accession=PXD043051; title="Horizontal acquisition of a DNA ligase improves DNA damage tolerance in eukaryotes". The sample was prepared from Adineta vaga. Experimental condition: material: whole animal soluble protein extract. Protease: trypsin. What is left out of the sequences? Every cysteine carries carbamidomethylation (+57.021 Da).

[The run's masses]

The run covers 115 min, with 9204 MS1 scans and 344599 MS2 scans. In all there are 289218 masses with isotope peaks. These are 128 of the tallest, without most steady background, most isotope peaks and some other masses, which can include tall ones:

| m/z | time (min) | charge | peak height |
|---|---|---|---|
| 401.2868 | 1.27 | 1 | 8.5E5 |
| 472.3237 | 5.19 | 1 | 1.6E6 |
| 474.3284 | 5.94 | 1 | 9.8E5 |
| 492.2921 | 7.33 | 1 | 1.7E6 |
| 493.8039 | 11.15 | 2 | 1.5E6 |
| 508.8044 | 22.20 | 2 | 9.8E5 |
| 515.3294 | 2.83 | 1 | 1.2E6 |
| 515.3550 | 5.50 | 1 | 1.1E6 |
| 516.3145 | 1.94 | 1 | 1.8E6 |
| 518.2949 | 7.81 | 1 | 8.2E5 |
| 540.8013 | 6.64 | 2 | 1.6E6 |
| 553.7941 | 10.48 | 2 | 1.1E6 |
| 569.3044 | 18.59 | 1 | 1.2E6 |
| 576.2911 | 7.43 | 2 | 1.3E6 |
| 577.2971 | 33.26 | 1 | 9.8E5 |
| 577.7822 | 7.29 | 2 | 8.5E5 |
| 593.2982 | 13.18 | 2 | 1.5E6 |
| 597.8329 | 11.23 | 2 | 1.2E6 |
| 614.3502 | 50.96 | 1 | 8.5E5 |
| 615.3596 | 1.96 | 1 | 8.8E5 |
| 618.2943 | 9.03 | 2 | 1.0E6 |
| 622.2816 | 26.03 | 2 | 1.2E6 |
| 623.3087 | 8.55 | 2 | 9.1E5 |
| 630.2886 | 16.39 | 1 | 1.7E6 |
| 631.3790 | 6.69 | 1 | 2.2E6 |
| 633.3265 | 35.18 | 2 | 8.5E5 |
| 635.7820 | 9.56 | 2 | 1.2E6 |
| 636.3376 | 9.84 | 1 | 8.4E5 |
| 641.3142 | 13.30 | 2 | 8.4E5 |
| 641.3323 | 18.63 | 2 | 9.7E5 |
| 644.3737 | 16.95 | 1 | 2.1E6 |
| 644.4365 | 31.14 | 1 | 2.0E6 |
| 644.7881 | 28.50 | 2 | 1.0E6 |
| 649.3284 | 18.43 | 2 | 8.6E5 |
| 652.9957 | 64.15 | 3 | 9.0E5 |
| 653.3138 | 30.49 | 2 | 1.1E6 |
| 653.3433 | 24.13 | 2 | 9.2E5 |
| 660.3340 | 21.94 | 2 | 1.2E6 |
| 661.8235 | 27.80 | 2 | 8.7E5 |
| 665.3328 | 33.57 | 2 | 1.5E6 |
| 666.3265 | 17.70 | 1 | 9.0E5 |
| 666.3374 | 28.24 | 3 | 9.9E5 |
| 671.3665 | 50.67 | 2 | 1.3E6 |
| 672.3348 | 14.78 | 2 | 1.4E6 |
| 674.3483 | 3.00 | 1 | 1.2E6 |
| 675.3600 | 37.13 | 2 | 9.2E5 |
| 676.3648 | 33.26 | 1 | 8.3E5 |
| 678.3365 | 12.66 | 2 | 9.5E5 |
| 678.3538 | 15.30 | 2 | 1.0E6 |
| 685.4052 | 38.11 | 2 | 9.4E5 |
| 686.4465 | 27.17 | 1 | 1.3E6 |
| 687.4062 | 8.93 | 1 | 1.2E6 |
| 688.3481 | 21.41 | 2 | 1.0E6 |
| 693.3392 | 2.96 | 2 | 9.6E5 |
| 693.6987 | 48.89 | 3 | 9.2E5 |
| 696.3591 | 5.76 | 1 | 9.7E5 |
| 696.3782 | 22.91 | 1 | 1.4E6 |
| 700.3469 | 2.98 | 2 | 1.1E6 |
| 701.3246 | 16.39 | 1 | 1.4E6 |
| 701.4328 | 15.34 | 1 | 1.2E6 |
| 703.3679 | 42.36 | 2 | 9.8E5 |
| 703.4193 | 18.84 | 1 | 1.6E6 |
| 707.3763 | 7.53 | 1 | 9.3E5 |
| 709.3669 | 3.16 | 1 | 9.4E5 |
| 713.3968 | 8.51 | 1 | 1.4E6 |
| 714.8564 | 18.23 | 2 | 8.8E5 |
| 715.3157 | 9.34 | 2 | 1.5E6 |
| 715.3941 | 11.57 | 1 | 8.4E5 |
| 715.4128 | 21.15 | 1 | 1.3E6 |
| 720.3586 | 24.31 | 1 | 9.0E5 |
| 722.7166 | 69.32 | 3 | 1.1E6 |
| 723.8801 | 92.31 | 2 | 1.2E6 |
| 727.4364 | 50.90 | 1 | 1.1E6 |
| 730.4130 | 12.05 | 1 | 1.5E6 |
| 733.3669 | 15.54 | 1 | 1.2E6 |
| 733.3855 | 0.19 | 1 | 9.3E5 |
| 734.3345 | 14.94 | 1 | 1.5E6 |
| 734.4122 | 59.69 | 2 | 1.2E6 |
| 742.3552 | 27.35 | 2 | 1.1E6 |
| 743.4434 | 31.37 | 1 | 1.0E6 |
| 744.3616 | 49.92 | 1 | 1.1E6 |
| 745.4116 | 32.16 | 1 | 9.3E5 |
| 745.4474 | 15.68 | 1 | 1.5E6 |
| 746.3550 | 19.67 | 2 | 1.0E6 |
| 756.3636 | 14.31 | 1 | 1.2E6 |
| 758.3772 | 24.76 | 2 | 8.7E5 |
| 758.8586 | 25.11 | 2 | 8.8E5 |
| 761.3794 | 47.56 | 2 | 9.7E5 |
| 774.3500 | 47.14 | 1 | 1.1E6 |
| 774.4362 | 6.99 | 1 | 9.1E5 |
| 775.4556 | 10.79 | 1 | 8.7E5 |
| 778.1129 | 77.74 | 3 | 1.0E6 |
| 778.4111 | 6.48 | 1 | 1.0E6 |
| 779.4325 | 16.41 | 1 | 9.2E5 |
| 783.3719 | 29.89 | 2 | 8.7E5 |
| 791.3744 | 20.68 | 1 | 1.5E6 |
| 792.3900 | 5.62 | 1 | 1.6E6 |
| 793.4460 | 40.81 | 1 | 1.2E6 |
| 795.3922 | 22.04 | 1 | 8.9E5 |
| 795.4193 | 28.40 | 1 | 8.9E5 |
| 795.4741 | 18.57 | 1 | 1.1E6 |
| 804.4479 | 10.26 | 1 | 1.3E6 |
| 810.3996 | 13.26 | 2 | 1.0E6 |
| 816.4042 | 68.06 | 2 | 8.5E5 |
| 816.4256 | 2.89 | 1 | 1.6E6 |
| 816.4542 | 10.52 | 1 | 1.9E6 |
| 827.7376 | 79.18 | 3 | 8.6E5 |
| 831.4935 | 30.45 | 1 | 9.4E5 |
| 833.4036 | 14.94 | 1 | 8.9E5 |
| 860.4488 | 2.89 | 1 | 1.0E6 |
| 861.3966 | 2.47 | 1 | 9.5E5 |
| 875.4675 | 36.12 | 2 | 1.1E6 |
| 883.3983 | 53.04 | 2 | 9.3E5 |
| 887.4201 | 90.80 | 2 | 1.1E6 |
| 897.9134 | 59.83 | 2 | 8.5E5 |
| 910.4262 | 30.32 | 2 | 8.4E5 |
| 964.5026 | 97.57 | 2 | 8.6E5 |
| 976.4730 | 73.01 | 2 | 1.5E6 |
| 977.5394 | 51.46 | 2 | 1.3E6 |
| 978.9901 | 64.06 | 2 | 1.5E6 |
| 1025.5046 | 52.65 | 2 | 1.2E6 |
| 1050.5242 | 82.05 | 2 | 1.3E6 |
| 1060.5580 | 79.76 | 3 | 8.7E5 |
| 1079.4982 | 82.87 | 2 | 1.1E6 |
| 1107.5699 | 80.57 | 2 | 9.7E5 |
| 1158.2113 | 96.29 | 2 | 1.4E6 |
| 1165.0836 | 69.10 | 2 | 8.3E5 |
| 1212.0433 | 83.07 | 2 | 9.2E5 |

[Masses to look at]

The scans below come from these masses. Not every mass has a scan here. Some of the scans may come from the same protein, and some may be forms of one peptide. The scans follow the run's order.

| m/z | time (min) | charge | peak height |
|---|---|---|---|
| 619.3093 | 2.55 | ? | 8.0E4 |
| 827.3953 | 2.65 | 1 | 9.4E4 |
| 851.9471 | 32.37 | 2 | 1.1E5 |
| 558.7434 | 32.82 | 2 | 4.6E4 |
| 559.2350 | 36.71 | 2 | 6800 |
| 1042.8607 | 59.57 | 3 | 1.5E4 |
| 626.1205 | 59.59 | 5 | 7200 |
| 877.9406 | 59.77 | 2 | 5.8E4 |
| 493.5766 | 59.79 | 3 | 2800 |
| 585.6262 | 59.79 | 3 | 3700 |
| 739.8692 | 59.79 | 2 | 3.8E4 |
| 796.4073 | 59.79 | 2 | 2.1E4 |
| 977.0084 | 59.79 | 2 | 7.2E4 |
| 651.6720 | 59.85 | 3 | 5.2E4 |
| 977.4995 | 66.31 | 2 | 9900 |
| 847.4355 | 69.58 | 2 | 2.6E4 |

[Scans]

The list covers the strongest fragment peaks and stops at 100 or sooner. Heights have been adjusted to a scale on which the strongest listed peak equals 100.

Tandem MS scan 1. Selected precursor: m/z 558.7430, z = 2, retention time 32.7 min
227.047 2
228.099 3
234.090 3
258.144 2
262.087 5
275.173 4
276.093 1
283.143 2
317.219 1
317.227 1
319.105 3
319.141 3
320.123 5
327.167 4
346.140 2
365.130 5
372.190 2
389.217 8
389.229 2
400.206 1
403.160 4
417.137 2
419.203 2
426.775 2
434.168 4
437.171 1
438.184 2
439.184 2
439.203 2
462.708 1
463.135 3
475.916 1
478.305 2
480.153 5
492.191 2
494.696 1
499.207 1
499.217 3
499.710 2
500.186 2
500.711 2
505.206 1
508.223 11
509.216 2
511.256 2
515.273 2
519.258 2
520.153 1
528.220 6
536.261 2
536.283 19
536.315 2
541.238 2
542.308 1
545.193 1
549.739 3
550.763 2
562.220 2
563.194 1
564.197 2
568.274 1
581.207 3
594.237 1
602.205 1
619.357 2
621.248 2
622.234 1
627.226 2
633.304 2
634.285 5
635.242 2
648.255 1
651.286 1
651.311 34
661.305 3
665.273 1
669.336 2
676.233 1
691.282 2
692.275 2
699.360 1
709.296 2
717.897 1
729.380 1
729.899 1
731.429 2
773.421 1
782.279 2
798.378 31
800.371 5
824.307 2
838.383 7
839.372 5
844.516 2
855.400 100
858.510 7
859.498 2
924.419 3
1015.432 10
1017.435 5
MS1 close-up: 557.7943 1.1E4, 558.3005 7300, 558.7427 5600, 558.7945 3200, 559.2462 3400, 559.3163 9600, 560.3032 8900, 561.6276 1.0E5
Best candidate: TCGFDFNGAK
Confidence: near certain, 99%
Source protein: Aspartate aminotransferase (EDS130_LOCUS20877, A0A814QF44, Adineta ricciae)
Assignments:
a2 234.090
y3-NH3 258.144
b2 262.087
y3 275.173
b3 319.105
internal FNG 319.141
internal GFD 320.123
internal CGF 365.130
y4-NH3 372.190
y4 389.217
y8-H2O++ 419.203
internal DFNG 434.168
internal CGFD 480.153
y9-H2O++ 499.217
y9-NH3++ 499.710
y9++ 508.223
y5-NH3 519.258
y5 536.283
prec-H2O++ 549.739
b5-H2O 563.194
b5 581.207
y6-H2O 633.304
y6-NH3 634.285
y6 651.311
y7 798.378
b7-H2O 824.307
y8-NH3 838.383
y8 855.400
y9 1015.432

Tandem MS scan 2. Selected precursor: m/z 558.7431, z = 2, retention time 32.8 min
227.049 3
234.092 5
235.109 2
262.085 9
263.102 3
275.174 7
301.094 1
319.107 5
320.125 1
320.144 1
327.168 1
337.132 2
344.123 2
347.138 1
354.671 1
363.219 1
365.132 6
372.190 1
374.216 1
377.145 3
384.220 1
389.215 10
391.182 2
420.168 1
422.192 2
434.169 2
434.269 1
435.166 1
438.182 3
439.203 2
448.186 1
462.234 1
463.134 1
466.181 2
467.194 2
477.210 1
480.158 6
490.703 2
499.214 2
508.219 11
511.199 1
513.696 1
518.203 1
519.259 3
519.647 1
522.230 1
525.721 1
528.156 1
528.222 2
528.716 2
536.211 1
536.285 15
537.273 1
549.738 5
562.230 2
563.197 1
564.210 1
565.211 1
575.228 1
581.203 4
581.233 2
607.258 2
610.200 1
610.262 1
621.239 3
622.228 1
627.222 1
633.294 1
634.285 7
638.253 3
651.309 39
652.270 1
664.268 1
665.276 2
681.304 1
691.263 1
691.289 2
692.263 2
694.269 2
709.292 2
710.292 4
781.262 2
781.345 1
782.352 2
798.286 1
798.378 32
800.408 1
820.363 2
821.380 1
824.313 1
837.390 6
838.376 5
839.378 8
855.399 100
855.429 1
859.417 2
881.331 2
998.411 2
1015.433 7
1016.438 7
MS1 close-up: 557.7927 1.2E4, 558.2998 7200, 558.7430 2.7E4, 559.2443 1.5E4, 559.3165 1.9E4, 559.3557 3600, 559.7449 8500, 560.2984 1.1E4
Same precursor as scan 1 and at about the same time. Recurring here: that scan's y3, y4, y5, y6, y7, y8, y9 and y9++.
Best candidate: TCGFDFNGAK
Confidence: near certain, 99%
Source protein: Aspartate aminotransferase (EDS130_LOCUS20877, A0A814QF44, Adineta ricciae)
Assignments:
a2 234.092
internal FD-CO 235.109
b2 262.085
internal FD 263.102
y3 275.174
b3-H2O 301.094
b3 319.107
internal GFD 320.125
y4-NH3 372.190
internal DFN 377.145
y4 389.215
y7-NH3++ 391.182
internal DFNG 434.169
a4 438.182
b4 466.181
internal GFDF 467.194
internal CGFD 480.158
y9-H2O++ 499.214
y9++ 508.219
y5-NH3 519.259
y5 536.285
prec-H2O++ 549.738
b5-H2O 563.197
b5 581.203
y6-H2O 633.294
y6-NH3 634.285
y6 651.309
y7-NH3 781.345
y7 798.378
y8-H2O 837.390
y8-NH3 838.376
y8 855.399
b8-H2O 881.331
y9-NH3 998.411
y9 1015.433
y9 M+1 1016.438

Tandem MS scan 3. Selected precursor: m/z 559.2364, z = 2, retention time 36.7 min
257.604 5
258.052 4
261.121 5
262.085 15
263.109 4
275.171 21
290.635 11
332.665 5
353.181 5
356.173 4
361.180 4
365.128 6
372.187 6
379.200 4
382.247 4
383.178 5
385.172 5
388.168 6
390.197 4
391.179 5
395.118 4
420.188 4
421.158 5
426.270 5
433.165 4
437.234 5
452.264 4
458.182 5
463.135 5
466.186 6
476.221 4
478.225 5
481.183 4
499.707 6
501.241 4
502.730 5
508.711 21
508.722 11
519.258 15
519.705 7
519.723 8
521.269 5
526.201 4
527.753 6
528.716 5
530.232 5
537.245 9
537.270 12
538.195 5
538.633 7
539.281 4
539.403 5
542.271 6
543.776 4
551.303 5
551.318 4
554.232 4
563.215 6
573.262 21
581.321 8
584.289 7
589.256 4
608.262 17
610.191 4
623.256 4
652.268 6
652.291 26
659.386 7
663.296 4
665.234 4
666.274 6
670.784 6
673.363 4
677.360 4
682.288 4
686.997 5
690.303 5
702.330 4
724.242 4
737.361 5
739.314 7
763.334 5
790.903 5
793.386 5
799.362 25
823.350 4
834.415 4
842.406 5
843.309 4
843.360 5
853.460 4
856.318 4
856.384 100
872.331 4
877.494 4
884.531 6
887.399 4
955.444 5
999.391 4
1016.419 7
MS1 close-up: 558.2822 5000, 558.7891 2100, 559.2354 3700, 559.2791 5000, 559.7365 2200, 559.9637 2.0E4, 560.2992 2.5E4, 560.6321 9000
Compared with scan 2, this peptide measures about 0.99 Da heavier. The peaks in common include scan 2's b2 and y3. Shifted by that mass: scan 2's y4 to 390.197, y5 to 537.270, y6 to 652.291, y7 to 799.362, y8 to 856.384.
Best candidate: TCGFDFN[Deamidated]GAK
Confidence: near certain, 98%
Source protein: Aspartate aminotransferase (EDS130_LOCUS20877, A0A814QF44, Adineta ricciae)
Assignments:
b2 262.085
y3 275.171
internal CGF 365.128
y4-H2O 372.187
y4 390.197
y7-H2O++ 391.179
y8-NH3++ 420.188
y9-H2O++ 499.707
y9++ 508.711
y5 537.270
y6 652.291
y7 799.362
b7 843.309
y8 856.384
y9-NH3 999.391
y9 1016.419

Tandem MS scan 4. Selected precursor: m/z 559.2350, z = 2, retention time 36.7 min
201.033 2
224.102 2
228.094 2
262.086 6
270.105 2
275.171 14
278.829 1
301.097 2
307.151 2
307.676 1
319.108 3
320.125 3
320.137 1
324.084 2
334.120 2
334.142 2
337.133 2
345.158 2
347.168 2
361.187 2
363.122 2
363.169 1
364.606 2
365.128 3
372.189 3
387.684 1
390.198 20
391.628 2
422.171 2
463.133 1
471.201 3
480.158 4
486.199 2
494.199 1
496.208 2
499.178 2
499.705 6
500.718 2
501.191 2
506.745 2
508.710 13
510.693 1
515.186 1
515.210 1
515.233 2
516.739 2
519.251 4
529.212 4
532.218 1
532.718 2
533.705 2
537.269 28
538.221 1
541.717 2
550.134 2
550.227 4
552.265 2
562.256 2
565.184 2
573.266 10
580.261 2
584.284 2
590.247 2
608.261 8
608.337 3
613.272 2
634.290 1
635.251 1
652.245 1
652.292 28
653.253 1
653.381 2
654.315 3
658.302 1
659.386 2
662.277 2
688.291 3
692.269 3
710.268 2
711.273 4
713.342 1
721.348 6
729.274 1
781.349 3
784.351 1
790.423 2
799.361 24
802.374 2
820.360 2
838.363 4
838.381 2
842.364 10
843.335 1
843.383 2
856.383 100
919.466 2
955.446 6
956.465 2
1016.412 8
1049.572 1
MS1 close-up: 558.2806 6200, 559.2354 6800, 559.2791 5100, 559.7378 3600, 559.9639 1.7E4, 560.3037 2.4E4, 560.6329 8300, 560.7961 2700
The same precursor as scan 3 and at about the same time. Shared peaks include scan 3's y3, y4, y5, y6, y7, y8, y9 and y9++.
Best candidate: TCGFDFN[Deamidated]GAK
Confidence: near certain, 99%
Source protein: Aspartate aminotransferase (EDS130_LOCUS20877, A0A814QF44, Adineta ricciae)
Assignments:
b2 262.086
y3 275.171
b3-H2O 301.097
b3 319.108
internal GFD 320.125
internal CGF 365.128
y4-H2O 372.189
y4 390.198
internal CGFD 480.158
y9-H2O++ 499.705
y9++ 508.710
y5 537.269
prec-H2O++ 550.227
y6 652.292
y7-H2O 781.349
y7 799.361
y8 856.383
y9 1016.412

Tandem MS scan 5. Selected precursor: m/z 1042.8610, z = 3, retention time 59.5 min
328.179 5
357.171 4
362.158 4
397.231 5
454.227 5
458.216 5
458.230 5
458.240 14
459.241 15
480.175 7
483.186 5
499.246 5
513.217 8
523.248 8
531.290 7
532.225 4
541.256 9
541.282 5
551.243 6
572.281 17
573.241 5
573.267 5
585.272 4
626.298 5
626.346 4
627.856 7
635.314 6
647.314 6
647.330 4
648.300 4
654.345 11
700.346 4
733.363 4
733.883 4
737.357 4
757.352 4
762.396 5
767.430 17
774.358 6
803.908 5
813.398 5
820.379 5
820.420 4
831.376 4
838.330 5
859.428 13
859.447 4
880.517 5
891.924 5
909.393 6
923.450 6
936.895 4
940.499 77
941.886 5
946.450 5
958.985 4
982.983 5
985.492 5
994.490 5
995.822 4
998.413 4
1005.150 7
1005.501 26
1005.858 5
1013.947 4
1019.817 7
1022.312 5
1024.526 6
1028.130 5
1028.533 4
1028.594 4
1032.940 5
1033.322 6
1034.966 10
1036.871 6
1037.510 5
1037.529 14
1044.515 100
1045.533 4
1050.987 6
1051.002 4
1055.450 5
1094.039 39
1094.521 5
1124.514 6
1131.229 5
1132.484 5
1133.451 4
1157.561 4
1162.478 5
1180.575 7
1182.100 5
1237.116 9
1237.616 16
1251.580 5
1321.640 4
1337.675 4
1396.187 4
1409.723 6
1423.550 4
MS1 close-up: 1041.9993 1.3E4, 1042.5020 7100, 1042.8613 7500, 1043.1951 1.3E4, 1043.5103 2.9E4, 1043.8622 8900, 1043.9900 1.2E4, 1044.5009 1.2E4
Best candidate: IPENSIILFHACAHNPTGVDPRPEQWK
Confidence: very likely, 90%
Source protein: Aspartate aminotransferase (EDS130_LOCUS20877, A0A814QF44, Adineta ricciae)
Assignments:
b4 454.227
b5-H2O 523.248
b5 541.256
y4-H2O 572.281
y4-NH3 573.267
b6 654.345
b13++ 733.883
y13++ 762.396
b7 767.430
b15++ 859.428
b8 880.517
y7 940.499
y16++ 946.450
prec-H2O+++ 1036.871
y8-H2O 1037.510
b20++ 1094.039
y20++ 1180.575
y21++ 1237.116
y21++ M+1 1237.616
y12 1409.723

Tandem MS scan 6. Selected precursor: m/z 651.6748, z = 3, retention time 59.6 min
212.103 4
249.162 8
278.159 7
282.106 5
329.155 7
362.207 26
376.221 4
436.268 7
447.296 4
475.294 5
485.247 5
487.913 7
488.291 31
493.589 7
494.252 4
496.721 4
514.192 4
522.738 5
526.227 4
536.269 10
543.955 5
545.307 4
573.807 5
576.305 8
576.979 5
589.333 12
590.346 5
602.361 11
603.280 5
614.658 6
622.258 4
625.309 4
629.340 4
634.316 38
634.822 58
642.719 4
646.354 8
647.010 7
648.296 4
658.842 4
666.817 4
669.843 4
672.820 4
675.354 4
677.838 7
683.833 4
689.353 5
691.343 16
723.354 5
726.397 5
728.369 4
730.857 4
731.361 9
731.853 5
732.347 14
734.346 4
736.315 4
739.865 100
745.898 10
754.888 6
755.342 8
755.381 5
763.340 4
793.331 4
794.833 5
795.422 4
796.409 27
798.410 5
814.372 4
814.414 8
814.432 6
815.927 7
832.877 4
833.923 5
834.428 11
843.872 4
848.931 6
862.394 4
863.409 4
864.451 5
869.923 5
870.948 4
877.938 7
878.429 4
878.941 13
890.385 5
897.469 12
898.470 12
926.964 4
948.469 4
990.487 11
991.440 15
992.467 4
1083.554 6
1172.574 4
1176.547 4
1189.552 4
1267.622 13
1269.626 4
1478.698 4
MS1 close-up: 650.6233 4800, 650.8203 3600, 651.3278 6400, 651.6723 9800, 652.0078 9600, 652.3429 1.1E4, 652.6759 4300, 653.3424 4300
Best candidate: VVYLPNPSWGNHTPIMK
Confidence: near certain, 99%
Source protein: Aspartate aminotransferase (EDS130_LOCUS20877, A0A814QF44, Adineta ricciae)
Assignments:
y2 278.159
b3 362.207
internal VYL 376.221
a4 447.296
b4 475.294
y4 488.291
y5 589.333
y11-H2O++ 625.309
y11++ 634.316
y11++ M+1 634.822
y12++ 691.343
y6 726.397
y13-H2O++ 730.857
y13-NH3++ 731.361
y13++ 739.865
y14++ 796.409
y15++ 877.938
y8 897.469
y8 M+1 898.470
y9 1083.554
y11 1267.622
y13 1478.698

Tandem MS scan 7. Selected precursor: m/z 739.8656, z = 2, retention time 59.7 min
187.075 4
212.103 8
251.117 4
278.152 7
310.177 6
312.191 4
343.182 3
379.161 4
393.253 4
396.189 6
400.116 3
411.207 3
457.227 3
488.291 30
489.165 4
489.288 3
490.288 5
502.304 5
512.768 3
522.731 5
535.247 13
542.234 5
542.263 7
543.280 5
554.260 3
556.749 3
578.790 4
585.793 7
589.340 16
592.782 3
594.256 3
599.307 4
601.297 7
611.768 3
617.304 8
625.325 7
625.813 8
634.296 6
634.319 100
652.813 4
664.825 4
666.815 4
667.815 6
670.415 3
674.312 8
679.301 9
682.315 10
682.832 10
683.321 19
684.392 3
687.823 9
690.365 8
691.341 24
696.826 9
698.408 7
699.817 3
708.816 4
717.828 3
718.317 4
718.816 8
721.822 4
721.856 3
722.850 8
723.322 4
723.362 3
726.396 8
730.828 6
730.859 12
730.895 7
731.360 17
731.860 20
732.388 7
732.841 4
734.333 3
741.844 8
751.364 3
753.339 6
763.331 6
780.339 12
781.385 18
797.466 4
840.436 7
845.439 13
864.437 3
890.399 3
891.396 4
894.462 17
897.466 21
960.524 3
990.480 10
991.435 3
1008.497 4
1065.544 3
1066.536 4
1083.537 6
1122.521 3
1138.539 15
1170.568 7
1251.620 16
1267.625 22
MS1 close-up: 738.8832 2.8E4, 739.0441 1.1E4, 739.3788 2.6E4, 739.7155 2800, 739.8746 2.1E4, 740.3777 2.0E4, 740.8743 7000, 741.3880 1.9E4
Against scan 6, this peptide measures about 474.29 Da lighter. Recurring here: that scan's y4, y5, y6, y8, y9, y11, y11++ and y12++.
Best candidate: PNPSWGNHTPIMK
Confidence: near certain, 99%
Source protein: Aspartate aminotransferase (EDS130_LOCUS20877, A0A814QF44, Adineta ricciae)
Assignments:
b2 212.103
y2 278.152
internal TPI 312.191
b4-NH3 379.161
b4 396.189
y4 488.291
internal PSWGN 542.234
y10++ 585.793
y5 589.340
b11-NH3++ 592.782
b11++ 601.297
y11-NH3++ 625.813
y11++ 634.319
b12++ 666.815
internal PSWGNH 679.301
y12-NH3++ 682.832
y12++ 691.341
y6 726.396
prec-H2O++ 730.859
prec-NH3++ 731.360
prec-NH3++ M+1 731.860
b7 753.339
y7 840.436
b8 890.399
y8 897.466
b9 991.435
y9-H2O 1065.544
y9 1083.537
y10 1170.568
y11 1267.625

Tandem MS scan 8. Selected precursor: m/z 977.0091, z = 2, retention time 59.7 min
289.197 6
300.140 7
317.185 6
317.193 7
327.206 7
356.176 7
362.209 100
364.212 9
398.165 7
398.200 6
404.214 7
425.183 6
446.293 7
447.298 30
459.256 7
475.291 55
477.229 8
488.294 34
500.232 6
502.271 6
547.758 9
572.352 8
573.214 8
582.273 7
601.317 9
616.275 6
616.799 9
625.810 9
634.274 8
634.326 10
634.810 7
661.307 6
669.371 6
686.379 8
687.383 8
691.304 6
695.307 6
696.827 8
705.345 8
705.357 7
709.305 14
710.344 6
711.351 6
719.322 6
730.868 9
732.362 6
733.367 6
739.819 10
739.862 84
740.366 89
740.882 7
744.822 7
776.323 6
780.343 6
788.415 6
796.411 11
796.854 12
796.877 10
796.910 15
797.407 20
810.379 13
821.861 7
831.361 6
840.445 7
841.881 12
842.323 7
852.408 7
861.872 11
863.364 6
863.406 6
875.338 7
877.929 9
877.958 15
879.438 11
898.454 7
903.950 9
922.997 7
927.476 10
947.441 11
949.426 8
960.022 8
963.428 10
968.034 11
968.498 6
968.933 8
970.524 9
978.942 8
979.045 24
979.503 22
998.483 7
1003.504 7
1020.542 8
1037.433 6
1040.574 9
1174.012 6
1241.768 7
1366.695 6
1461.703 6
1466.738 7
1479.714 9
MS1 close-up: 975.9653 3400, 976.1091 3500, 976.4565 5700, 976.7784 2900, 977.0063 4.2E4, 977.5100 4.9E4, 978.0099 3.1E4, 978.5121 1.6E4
Same neutral mass as scan 6, in a different charge state and at about the same time. Recurring here: scan 6's b3, b4, y4, y11++, y13++, y14++ and y15++.
Best candidate: VVYLPNPSWGNHTPIMK
Confidence: near certain, 99%
Source protein: Aspartate aminotransferase (EDS130_LOCUS20877, A0A814QF44, Adineta ricciae)
Assignments:
b3 362.209
a4 447.298
b4 475.291
y4 488.294
b5 572.352
internal PNPSW 582.273
y11-NH3++ 625.810
y11++ 634.326
b6-NH3 669.371
b6 686.379
y13-H2O++ 730.868
b13++ 733.367
y13++ 739.862
y13++ M+1 740.366
y14++ 796.411
y14++ M+1 796.910
y14++ M+2 797.407
y7 840.445
y15++ 877.929
y8-H2O 879.438
b16++ 903.950
y16++ 927.476
prec-NH3++ 968.498
y13-NH3 1461.703

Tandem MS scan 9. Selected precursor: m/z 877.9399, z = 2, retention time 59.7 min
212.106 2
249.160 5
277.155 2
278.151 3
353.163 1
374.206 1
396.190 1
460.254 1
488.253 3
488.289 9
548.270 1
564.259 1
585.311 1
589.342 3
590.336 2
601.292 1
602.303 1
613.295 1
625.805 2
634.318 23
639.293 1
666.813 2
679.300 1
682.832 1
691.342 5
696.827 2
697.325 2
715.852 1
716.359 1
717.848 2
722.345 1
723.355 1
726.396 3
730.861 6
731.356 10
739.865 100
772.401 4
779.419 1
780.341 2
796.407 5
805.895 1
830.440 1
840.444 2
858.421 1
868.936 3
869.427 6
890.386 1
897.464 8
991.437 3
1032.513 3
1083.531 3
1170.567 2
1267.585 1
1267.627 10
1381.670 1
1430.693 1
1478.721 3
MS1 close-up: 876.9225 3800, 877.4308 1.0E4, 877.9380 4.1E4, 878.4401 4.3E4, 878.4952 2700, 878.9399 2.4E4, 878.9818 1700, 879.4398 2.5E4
Compared with scan 6, this peptide measures about 198.14 Da lighter. The peaks in common include that scan's y8, y9, y11, y11++, y12++, y13, y13++ and y14++. Moved by the same mass: scan 6's b4 to 277.155 (b2 here).
Best candidate: YLPNPSWGNHTPIMK
Confidence: near certain, 99%
Source protein: Aspartate aminotransferase (EDS130_LOCUS20877, A0A814QF44, Adineta ricciae)
Assignments:
a2 249.160
b2 277.155
y2 278.151
b3 374.206
internal PNPS 396.190
a4 460.254
b4 488.253
y4 488.289
b5 585.311
y5 589.342
y11-NH3++ 625.805
y11++ 634.318
internal PNPSWG 639.293
internal PSWGNH 679.300
b12++ 682.832
y12++ 691.342
y6 726.396
b13-NH3++ 730.861
y13-NH3++ 731.356
y13++ 739.865
y14++ 796.407
y7 840.444
b7 858.421
prec-H2O++ 868.936
prec-NH3++ 869.427
y8 897.464
y9 1083.531
y10 1170.567
b11 1267.585
y11 1267.627
y12 1381.670
y13 1478.721

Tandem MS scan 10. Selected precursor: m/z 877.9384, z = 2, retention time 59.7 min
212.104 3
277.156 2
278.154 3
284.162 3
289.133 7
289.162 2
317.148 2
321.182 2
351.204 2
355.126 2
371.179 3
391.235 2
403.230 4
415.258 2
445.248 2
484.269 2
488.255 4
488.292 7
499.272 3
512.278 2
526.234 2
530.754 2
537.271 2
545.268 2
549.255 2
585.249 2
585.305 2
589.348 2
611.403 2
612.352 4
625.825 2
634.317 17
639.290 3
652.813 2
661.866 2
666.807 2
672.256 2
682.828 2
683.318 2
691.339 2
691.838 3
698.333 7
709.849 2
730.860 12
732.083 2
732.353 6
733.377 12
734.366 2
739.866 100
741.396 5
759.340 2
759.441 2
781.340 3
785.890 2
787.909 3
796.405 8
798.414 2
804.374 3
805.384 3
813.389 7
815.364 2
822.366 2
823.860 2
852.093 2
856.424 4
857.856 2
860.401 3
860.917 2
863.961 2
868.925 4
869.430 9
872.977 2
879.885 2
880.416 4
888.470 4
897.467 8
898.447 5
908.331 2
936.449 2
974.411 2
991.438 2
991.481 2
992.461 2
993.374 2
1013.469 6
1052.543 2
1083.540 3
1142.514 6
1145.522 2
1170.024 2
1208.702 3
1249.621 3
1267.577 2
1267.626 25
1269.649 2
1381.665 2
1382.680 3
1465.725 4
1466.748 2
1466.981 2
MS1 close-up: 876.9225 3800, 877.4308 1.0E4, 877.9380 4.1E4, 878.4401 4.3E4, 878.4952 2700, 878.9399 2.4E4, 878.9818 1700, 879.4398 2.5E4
The same precursor as scan 9 and at about the same time. Recurring here: scan 9's y8, y9, y11, y11++, y12, y12++, y13++ and y14++.
Best candidate: YLPNPSWGNHTPIMK
Confidence: near certain, 99%
Source protein: Aspartate aminotransferase (EDS130_LOCUS20877, A0A814QF44, Adineta ricciae)
Assignments:
internal PN 212.104
b2 277.156
y2 278.154
y3 391.235
b4 488.255
y4 488.292
b5 585.305
y5 589.348
y11++ 634.317
internal PNPSWG 639.290
b12++ 682.828
y12++ 691.339
y12++ M+1 691.838
b13-NH3++ 730.860
y13++ 739.866
y14++ 796.405
prec-H2O++ 868.925
prec-NH3++ 869.430
y8 897.467
y9 1083.540
y11-H2O 1249.621
b11 1267.577
y11 1267.626
y12 1381.665
y12 M+1 1382.680

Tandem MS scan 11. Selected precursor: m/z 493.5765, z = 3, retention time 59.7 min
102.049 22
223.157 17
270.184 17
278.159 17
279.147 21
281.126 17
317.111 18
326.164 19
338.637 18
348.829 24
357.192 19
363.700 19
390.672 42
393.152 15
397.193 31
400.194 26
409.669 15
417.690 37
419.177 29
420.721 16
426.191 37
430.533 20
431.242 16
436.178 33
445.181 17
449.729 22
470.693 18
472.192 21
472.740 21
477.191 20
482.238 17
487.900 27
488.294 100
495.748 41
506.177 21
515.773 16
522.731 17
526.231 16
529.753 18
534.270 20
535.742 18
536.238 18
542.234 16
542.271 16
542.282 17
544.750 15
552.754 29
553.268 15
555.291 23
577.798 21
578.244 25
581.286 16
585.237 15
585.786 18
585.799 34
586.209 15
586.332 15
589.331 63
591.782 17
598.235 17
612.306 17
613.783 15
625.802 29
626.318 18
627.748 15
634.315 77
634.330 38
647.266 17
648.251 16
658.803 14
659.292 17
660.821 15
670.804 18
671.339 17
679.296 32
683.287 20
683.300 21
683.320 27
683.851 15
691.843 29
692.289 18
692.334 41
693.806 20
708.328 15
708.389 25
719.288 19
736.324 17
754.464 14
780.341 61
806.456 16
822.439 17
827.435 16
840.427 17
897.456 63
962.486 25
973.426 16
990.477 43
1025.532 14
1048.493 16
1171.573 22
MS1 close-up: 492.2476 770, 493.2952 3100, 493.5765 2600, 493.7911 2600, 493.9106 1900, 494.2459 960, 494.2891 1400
Same neutral mass as scan 7, in a different charge state and at about the same time. Recurring here: scan 7's y4, y5, y7, y8, y10++ and y11++.
Best candidate: PNPSWGNHTPIMK
Confidence: near certain, 99%
Source protein: Aspartate aminotransferase (EDS130_LOCUS20877, A0A814QF44, Adineta ricciae)
Assignments:
y6++ 363.700
y7++ 420.721
internal SWGN 445.181
prec-NH3+++ 487.900
y4 488.294
b10-H2O++ 535.742
b10-NH3++ 536.238
internal PSWGN 542.234
y9++ 542.271
b10++ 544.750
y10++ 585.786
y5 589.331
y11-NH3++ 625.802
y11++ 634.315
y6-H2O 708.389
y7-H2O 822.439
y7 840.427
y8 897.456
b9-H2O 973.426

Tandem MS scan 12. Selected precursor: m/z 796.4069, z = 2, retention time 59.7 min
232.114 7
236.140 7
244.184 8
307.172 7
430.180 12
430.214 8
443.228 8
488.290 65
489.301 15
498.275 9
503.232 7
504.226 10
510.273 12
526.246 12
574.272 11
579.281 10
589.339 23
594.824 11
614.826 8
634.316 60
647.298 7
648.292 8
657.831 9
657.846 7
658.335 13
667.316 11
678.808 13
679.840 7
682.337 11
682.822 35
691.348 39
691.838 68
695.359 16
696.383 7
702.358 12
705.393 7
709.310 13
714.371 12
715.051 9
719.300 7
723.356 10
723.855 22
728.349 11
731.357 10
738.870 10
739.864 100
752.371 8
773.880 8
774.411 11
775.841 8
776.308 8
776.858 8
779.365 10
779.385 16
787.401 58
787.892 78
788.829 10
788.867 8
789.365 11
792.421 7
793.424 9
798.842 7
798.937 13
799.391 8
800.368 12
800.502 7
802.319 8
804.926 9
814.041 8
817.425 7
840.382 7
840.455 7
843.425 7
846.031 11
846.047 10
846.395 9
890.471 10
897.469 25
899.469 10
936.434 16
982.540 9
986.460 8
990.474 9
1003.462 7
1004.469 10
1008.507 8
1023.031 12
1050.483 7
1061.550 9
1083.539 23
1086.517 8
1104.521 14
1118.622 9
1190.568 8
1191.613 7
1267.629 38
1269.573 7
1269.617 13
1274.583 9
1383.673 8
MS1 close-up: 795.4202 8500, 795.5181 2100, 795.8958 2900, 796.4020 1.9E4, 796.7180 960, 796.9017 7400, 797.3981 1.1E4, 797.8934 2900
Against scan 7, the neutral mass is about 113.08 Da heavier. The two peak together, so the shorter may have broken off the longer in the ion source. The peaks in common include that scan's y4, y5, y7, y8, y9, y11, y11++ and y12++. Shifted by that mass, divided by the ion's charge: that scan's b8 to 1003.462 (b9 here), b9 to 1104.521 (b10 here), b11++ to 657.831 (b12++ here), b12++ to 723.356 (b13++ here).
Best candidate: LPNPSWGNHTPIMK
Confidence: near certain, 99%
Source protein: Aspartate aminotransferase (EDS130_LOCUS20877, A0A814QF44, Adineta ricciae)
Assignments:
b3-H2O 307.172
y4 488.290
y5 589.339
y11++ 634.316
b12++ 657.831
b12++ M+1 658.335
y12-H2O++ 682.337
y12-NH3++ 682.822
y12++ 691.348
b6 695.359
b13++ 723.356
y13-NH3++ 731.357
y13++ 739.864
b7 752.371
prec-H2O++ 787.401
prec-NH3++ 787.892
y7 840.455
y8 897.469
b9-NH3 986.460
b9 1003.462
y9 1083.539
b10-H2O 1086.517
b10 1104.521
y11 1267.629

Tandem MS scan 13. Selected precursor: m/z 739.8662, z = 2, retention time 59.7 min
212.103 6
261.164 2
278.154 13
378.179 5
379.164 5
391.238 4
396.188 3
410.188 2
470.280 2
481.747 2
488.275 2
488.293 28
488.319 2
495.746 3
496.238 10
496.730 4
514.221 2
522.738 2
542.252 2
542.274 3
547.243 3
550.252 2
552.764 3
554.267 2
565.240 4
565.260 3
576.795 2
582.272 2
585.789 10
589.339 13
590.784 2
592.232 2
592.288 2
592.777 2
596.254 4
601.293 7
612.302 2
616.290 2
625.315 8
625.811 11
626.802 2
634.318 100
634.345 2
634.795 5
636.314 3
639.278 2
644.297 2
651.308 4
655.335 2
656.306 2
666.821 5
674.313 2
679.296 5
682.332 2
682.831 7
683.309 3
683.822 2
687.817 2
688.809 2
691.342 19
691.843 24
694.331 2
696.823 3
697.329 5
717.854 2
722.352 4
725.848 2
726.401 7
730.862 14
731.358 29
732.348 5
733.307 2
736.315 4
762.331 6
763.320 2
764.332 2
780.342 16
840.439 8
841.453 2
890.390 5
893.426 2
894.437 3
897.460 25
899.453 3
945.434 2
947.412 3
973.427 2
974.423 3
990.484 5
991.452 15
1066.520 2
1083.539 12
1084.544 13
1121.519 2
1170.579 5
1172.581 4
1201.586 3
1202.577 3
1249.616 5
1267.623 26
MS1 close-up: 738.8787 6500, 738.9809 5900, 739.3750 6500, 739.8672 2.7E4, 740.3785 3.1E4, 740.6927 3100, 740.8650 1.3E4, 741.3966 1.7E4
The same precursor as scan 7 and at about the same time. Recurring here: that scan's y7, y8, y9, y10, y10++, y11, y11++ and y12++.
Best candidate: PNPSWGNHTPIMK
Confidence: near certain, 99%
Source protein: Aspartate aminotransferase (EDS130_LOCUS20877, A0A814QF44, Adineta ricciae)
Assignments:
b2 212.103
y2 278.154
b4-H2O 378.179
b4-NH3 379.164
y3 391.238
b4 396.188
y4-H2O 470.280
y4 488.293
y9++ 542.274
b5-NH3 565.240
y10-H2O++ 576.795
b5 582.272
y10++ 585.789
y5 589.339
b11-H2O++ 592.288
b11-NH3++ 592.777
b11++ 601.293
y11-H2O++ 625.315
y11-NH3++ 625.811
y11++ 634.318
b6 639.278
b12++ 666.821
internal PSWGNH 679.296
y12-H2O++ 682.332
y12-NH3++ 682.831
y12++ 691.342
y12++ M+1 691.843
y6 726.401
prec-H2O++ 730.862
prec-NH3++ 731.358
b7-NH3 736.315
y7 840.439
b8 890.390
y8 897.460
b9-H2O 973.427
b9-NH3 974.423
b9 991.452
y9-NH3 1066.520
y9 1083.539
y9 M+1 1084.544
y10 1170.579
b11 1201.586
y11-H2O 1249.616
y11 1267.623

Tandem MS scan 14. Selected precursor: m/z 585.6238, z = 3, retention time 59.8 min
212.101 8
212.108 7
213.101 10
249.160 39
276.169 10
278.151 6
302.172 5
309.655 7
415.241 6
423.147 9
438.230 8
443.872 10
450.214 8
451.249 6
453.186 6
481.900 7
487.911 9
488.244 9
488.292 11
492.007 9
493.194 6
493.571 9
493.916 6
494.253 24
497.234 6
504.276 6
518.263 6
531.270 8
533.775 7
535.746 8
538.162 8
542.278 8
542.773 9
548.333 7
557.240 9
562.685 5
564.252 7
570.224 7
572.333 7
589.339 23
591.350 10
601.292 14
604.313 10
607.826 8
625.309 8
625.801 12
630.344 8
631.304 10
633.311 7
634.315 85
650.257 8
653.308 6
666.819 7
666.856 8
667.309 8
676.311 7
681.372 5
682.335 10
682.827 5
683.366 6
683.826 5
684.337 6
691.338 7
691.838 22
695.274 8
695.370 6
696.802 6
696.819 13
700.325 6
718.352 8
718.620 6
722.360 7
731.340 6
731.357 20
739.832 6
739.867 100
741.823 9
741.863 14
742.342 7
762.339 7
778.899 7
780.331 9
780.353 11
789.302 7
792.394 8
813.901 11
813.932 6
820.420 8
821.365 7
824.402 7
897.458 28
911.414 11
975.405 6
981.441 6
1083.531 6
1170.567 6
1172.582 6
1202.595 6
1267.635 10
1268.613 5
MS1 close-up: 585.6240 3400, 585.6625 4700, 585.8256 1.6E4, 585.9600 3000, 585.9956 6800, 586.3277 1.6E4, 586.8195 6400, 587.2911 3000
The same neutral mass as scan 10, at another charge and at about the same time. Recurring here: that scan's y4, y5, y8, y9, y11, y11++, y12++ and y13++.
Best candidate: YLPNPSWGNHTPIMK
Confidence: near certain, 99%
Source protein: Aspartate aminotransferase (EDS130_LOCUS20877, A0A814QF44, Adineta ricciae)
Assignments:
a2 249.160
y2 278.151
b4 488.244
y4 488.292
y14+++ 531.270
y9++ 542.278
y5 589.339
y11-H2O++ 625.309
y11-NH3++ 625.801
y11++ 634.315
y12-H2O++ 682.335
b12++ 682.827
y12++ 691.338
y13-NH3++ 731.357
y13++ 739.867
y8 897.458
y9 1083.531
y10 1170.567
y11 1267.635

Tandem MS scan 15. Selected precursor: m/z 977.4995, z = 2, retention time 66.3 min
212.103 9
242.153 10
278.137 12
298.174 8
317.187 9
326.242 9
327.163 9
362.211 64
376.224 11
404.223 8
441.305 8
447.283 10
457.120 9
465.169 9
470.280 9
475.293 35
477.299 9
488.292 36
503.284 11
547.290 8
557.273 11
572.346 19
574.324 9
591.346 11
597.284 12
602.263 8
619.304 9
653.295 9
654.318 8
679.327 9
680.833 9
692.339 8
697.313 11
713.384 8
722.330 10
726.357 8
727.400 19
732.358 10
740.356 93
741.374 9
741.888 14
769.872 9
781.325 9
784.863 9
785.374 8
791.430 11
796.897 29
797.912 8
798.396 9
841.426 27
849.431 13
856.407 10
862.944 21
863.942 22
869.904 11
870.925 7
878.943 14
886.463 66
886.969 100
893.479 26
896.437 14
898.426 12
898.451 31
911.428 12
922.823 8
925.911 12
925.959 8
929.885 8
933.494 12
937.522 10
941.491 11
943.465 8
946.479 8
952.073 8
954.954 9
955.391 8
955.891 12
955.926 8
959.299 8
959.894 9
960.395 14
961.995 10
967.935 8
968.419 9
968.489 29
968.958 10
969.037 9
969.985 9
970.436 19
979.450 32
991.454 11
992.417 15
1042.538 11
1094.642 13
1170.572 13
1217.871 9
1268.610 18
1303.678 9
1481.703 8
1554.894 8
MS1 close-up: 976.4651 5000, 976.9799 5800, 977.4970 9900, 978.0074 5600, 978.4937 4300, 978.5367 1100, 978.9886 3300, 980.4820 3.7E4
Relative to scan 8, this peptide measures about 0.98 Da heavier. The peaks in common include scan 8's b3, b4, b5 and y4. Shifted by that mass, divided by the ion's charge: scan 8's y7 to 841.426, y13++ to 740.356, y14++ to 796.897.
Best candidate: VVYLPNPSWGN[Deamidated]HTPIMK
Confidence: likely, 75%
Source protein: Aspartate aminotransferase (EDS130_LOCUS20877, A0A814QF44, Adineta ricciae), if the peptide is right
Assignments:
b3 362.211
internal VYL 376.224
y4-H2O 470.280
b4 475.293
y4 488.292
b5 572.346
y13++ 740.356
y14++ 796.897
y7 841.426
y15-NH3++ 869.904
y8 898.451
prec-H2O++ 968.489
y11 1268.610

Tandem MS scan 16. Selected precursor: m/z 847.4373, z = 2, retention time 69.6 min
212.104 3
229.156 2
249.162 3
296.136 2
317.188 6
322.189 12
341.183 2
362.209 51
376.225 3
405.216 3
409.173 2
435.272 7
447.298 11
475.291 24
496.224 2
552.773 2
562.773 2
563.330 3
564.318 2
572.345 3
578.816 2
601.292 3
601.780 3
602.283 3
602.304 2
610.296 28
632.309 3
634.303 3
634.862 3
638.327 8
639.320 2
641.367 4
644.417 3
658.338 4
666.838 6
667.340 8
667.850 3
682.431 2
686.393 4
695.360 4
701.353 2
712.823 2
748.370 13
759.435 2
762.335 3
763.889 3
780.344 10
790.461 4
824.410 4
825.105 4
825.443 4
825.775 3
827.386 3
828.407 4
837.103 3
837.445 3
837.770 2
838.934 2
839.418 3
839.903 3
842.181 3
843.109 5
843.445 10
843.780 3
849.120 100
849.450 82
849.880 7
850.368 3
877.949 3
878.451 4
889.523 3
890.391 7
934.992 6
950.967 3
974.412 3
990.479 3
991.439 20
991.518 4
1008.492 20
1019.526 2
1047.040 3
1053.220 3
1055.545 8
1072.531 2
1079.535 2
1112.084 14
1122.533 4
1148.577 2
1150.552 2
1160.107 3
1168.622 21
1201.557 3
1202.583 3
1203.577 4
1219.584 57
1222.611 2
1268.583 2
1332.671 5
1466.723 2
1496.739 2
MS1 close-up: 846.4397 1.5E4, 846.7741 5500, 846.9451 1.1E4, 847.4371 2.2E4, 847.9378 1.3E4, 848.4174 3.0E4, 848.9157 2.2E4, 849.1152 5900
Compared with scan 6, the neutral mass is about 259.14 Da lighter. The peaks in common include scan 6's b3 and b4. Shifted by that mass, divided by the ion's charge: that scan's y4 to 229.156 (y2 here), y8 to 638.327 (y6 here), y9 to 824.410 (y7 here), y11 to 1008.492 (y9 here), y13++ to 610.296 (y11++ here).
Best candidate: VVYLPNPSWGNHTPI
Confidence: near certain, 99%
Source protein: Aspartate aminotransferase (EDS130_LOCUS20877, A0A814QF44, Adineta ricciae)
Assignments:
y2 229.156
b3 362.209
internal VYL 376.225
a4 447.298
b4 475.291
b5 572.345
y11-H2O++ 601.292
y11-NH3++ 601.780
y11-NH3++ M+1 602.283
y11++ 610.296
y6 638.327
y12++ 666.838
y12++ M+1 667.340
b6 686.393
y13++ 748.370
y7 824.410
prec-NH3++ 838.934
y9-H2O 990.479
y9 1008.492
y10 1122.533
y11 1219.584
y12 1332.671

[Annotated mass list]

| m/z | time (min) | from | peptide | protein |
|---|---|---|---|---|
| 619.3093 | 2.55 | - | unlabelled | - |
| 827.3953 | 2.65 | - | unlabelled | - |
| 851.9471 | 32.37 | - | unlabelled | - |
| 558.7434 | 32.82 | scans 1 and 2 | TCGFDFNGAK | Aspartate aminotransferase (A0A814QF44) |
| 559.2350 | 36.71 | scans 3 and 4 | TCGFDFN[Deamidated]GAK | Aspartate aminotransferase (A0A814QF44) |
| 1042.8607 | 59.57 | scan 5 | IPENSIILFHACAHNPTGVDPRPEQWK | Aspartate aminotransferase (A0A814QF44) |
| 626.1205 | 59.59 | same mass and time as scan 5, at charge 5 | IPENSIILFHACAHNPTGVDPRPEQWK | Aspartate aminotransferase (A0A814QF44) |
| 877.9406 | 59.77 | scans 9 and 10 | YLPNPSWGNHTPIMK | Aspartate aminotransferase (A0A814QF44) |
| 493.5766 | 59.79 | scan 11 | PNPSWGNHTPIMK | Aspartate aminotransferase (A0A814QF44) |
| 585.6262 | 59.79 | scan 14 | YLPNPSWGNHTPIMK | Aspartate aminotransferase (A0A814QF44) |
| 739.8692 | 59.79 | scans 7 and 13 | PNPSWGNHTPIMK | Aspartate aminotransferase (A0A814QF44) |
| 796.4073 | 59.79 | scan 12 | LPNPSWGNHTPIMK | Aspartate aminotransferase (A0A814QF44) |
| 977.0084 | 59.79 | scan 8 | VVYLPNPSWGNHTPIMK | Aspartate aminotransferase (A0A814QF44) |
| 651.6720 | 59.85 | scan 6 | VVYLPNPSWGNHTPIMK | Aspartate aminotransferase (A0A814QF44) |
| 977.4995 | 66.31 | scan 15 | VVYLPNPSWGN[Deamidated]HTPIMK (uncertain) | Aspartate aminotransferase (A0A814QF44), if the peptide is right |
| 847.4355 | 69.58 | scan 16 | VVYLPNPSWGNHTPI | Aspartate aminotransferase (A0A814QF44) |

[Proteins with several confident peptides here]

- Scans 1, 2, 3, 4, 5, 6, 7, 8, 9, 10, 11, 12, 13, 14 and 16: 7 peptides of Aspartate aminotransferase (EDS130_LOCUS20877, A0A814QF44, Adineta ricciae). These scans cover residues 180-196, 212-221 and 227-253 of its 456 residues. Scan 15 may belong here too.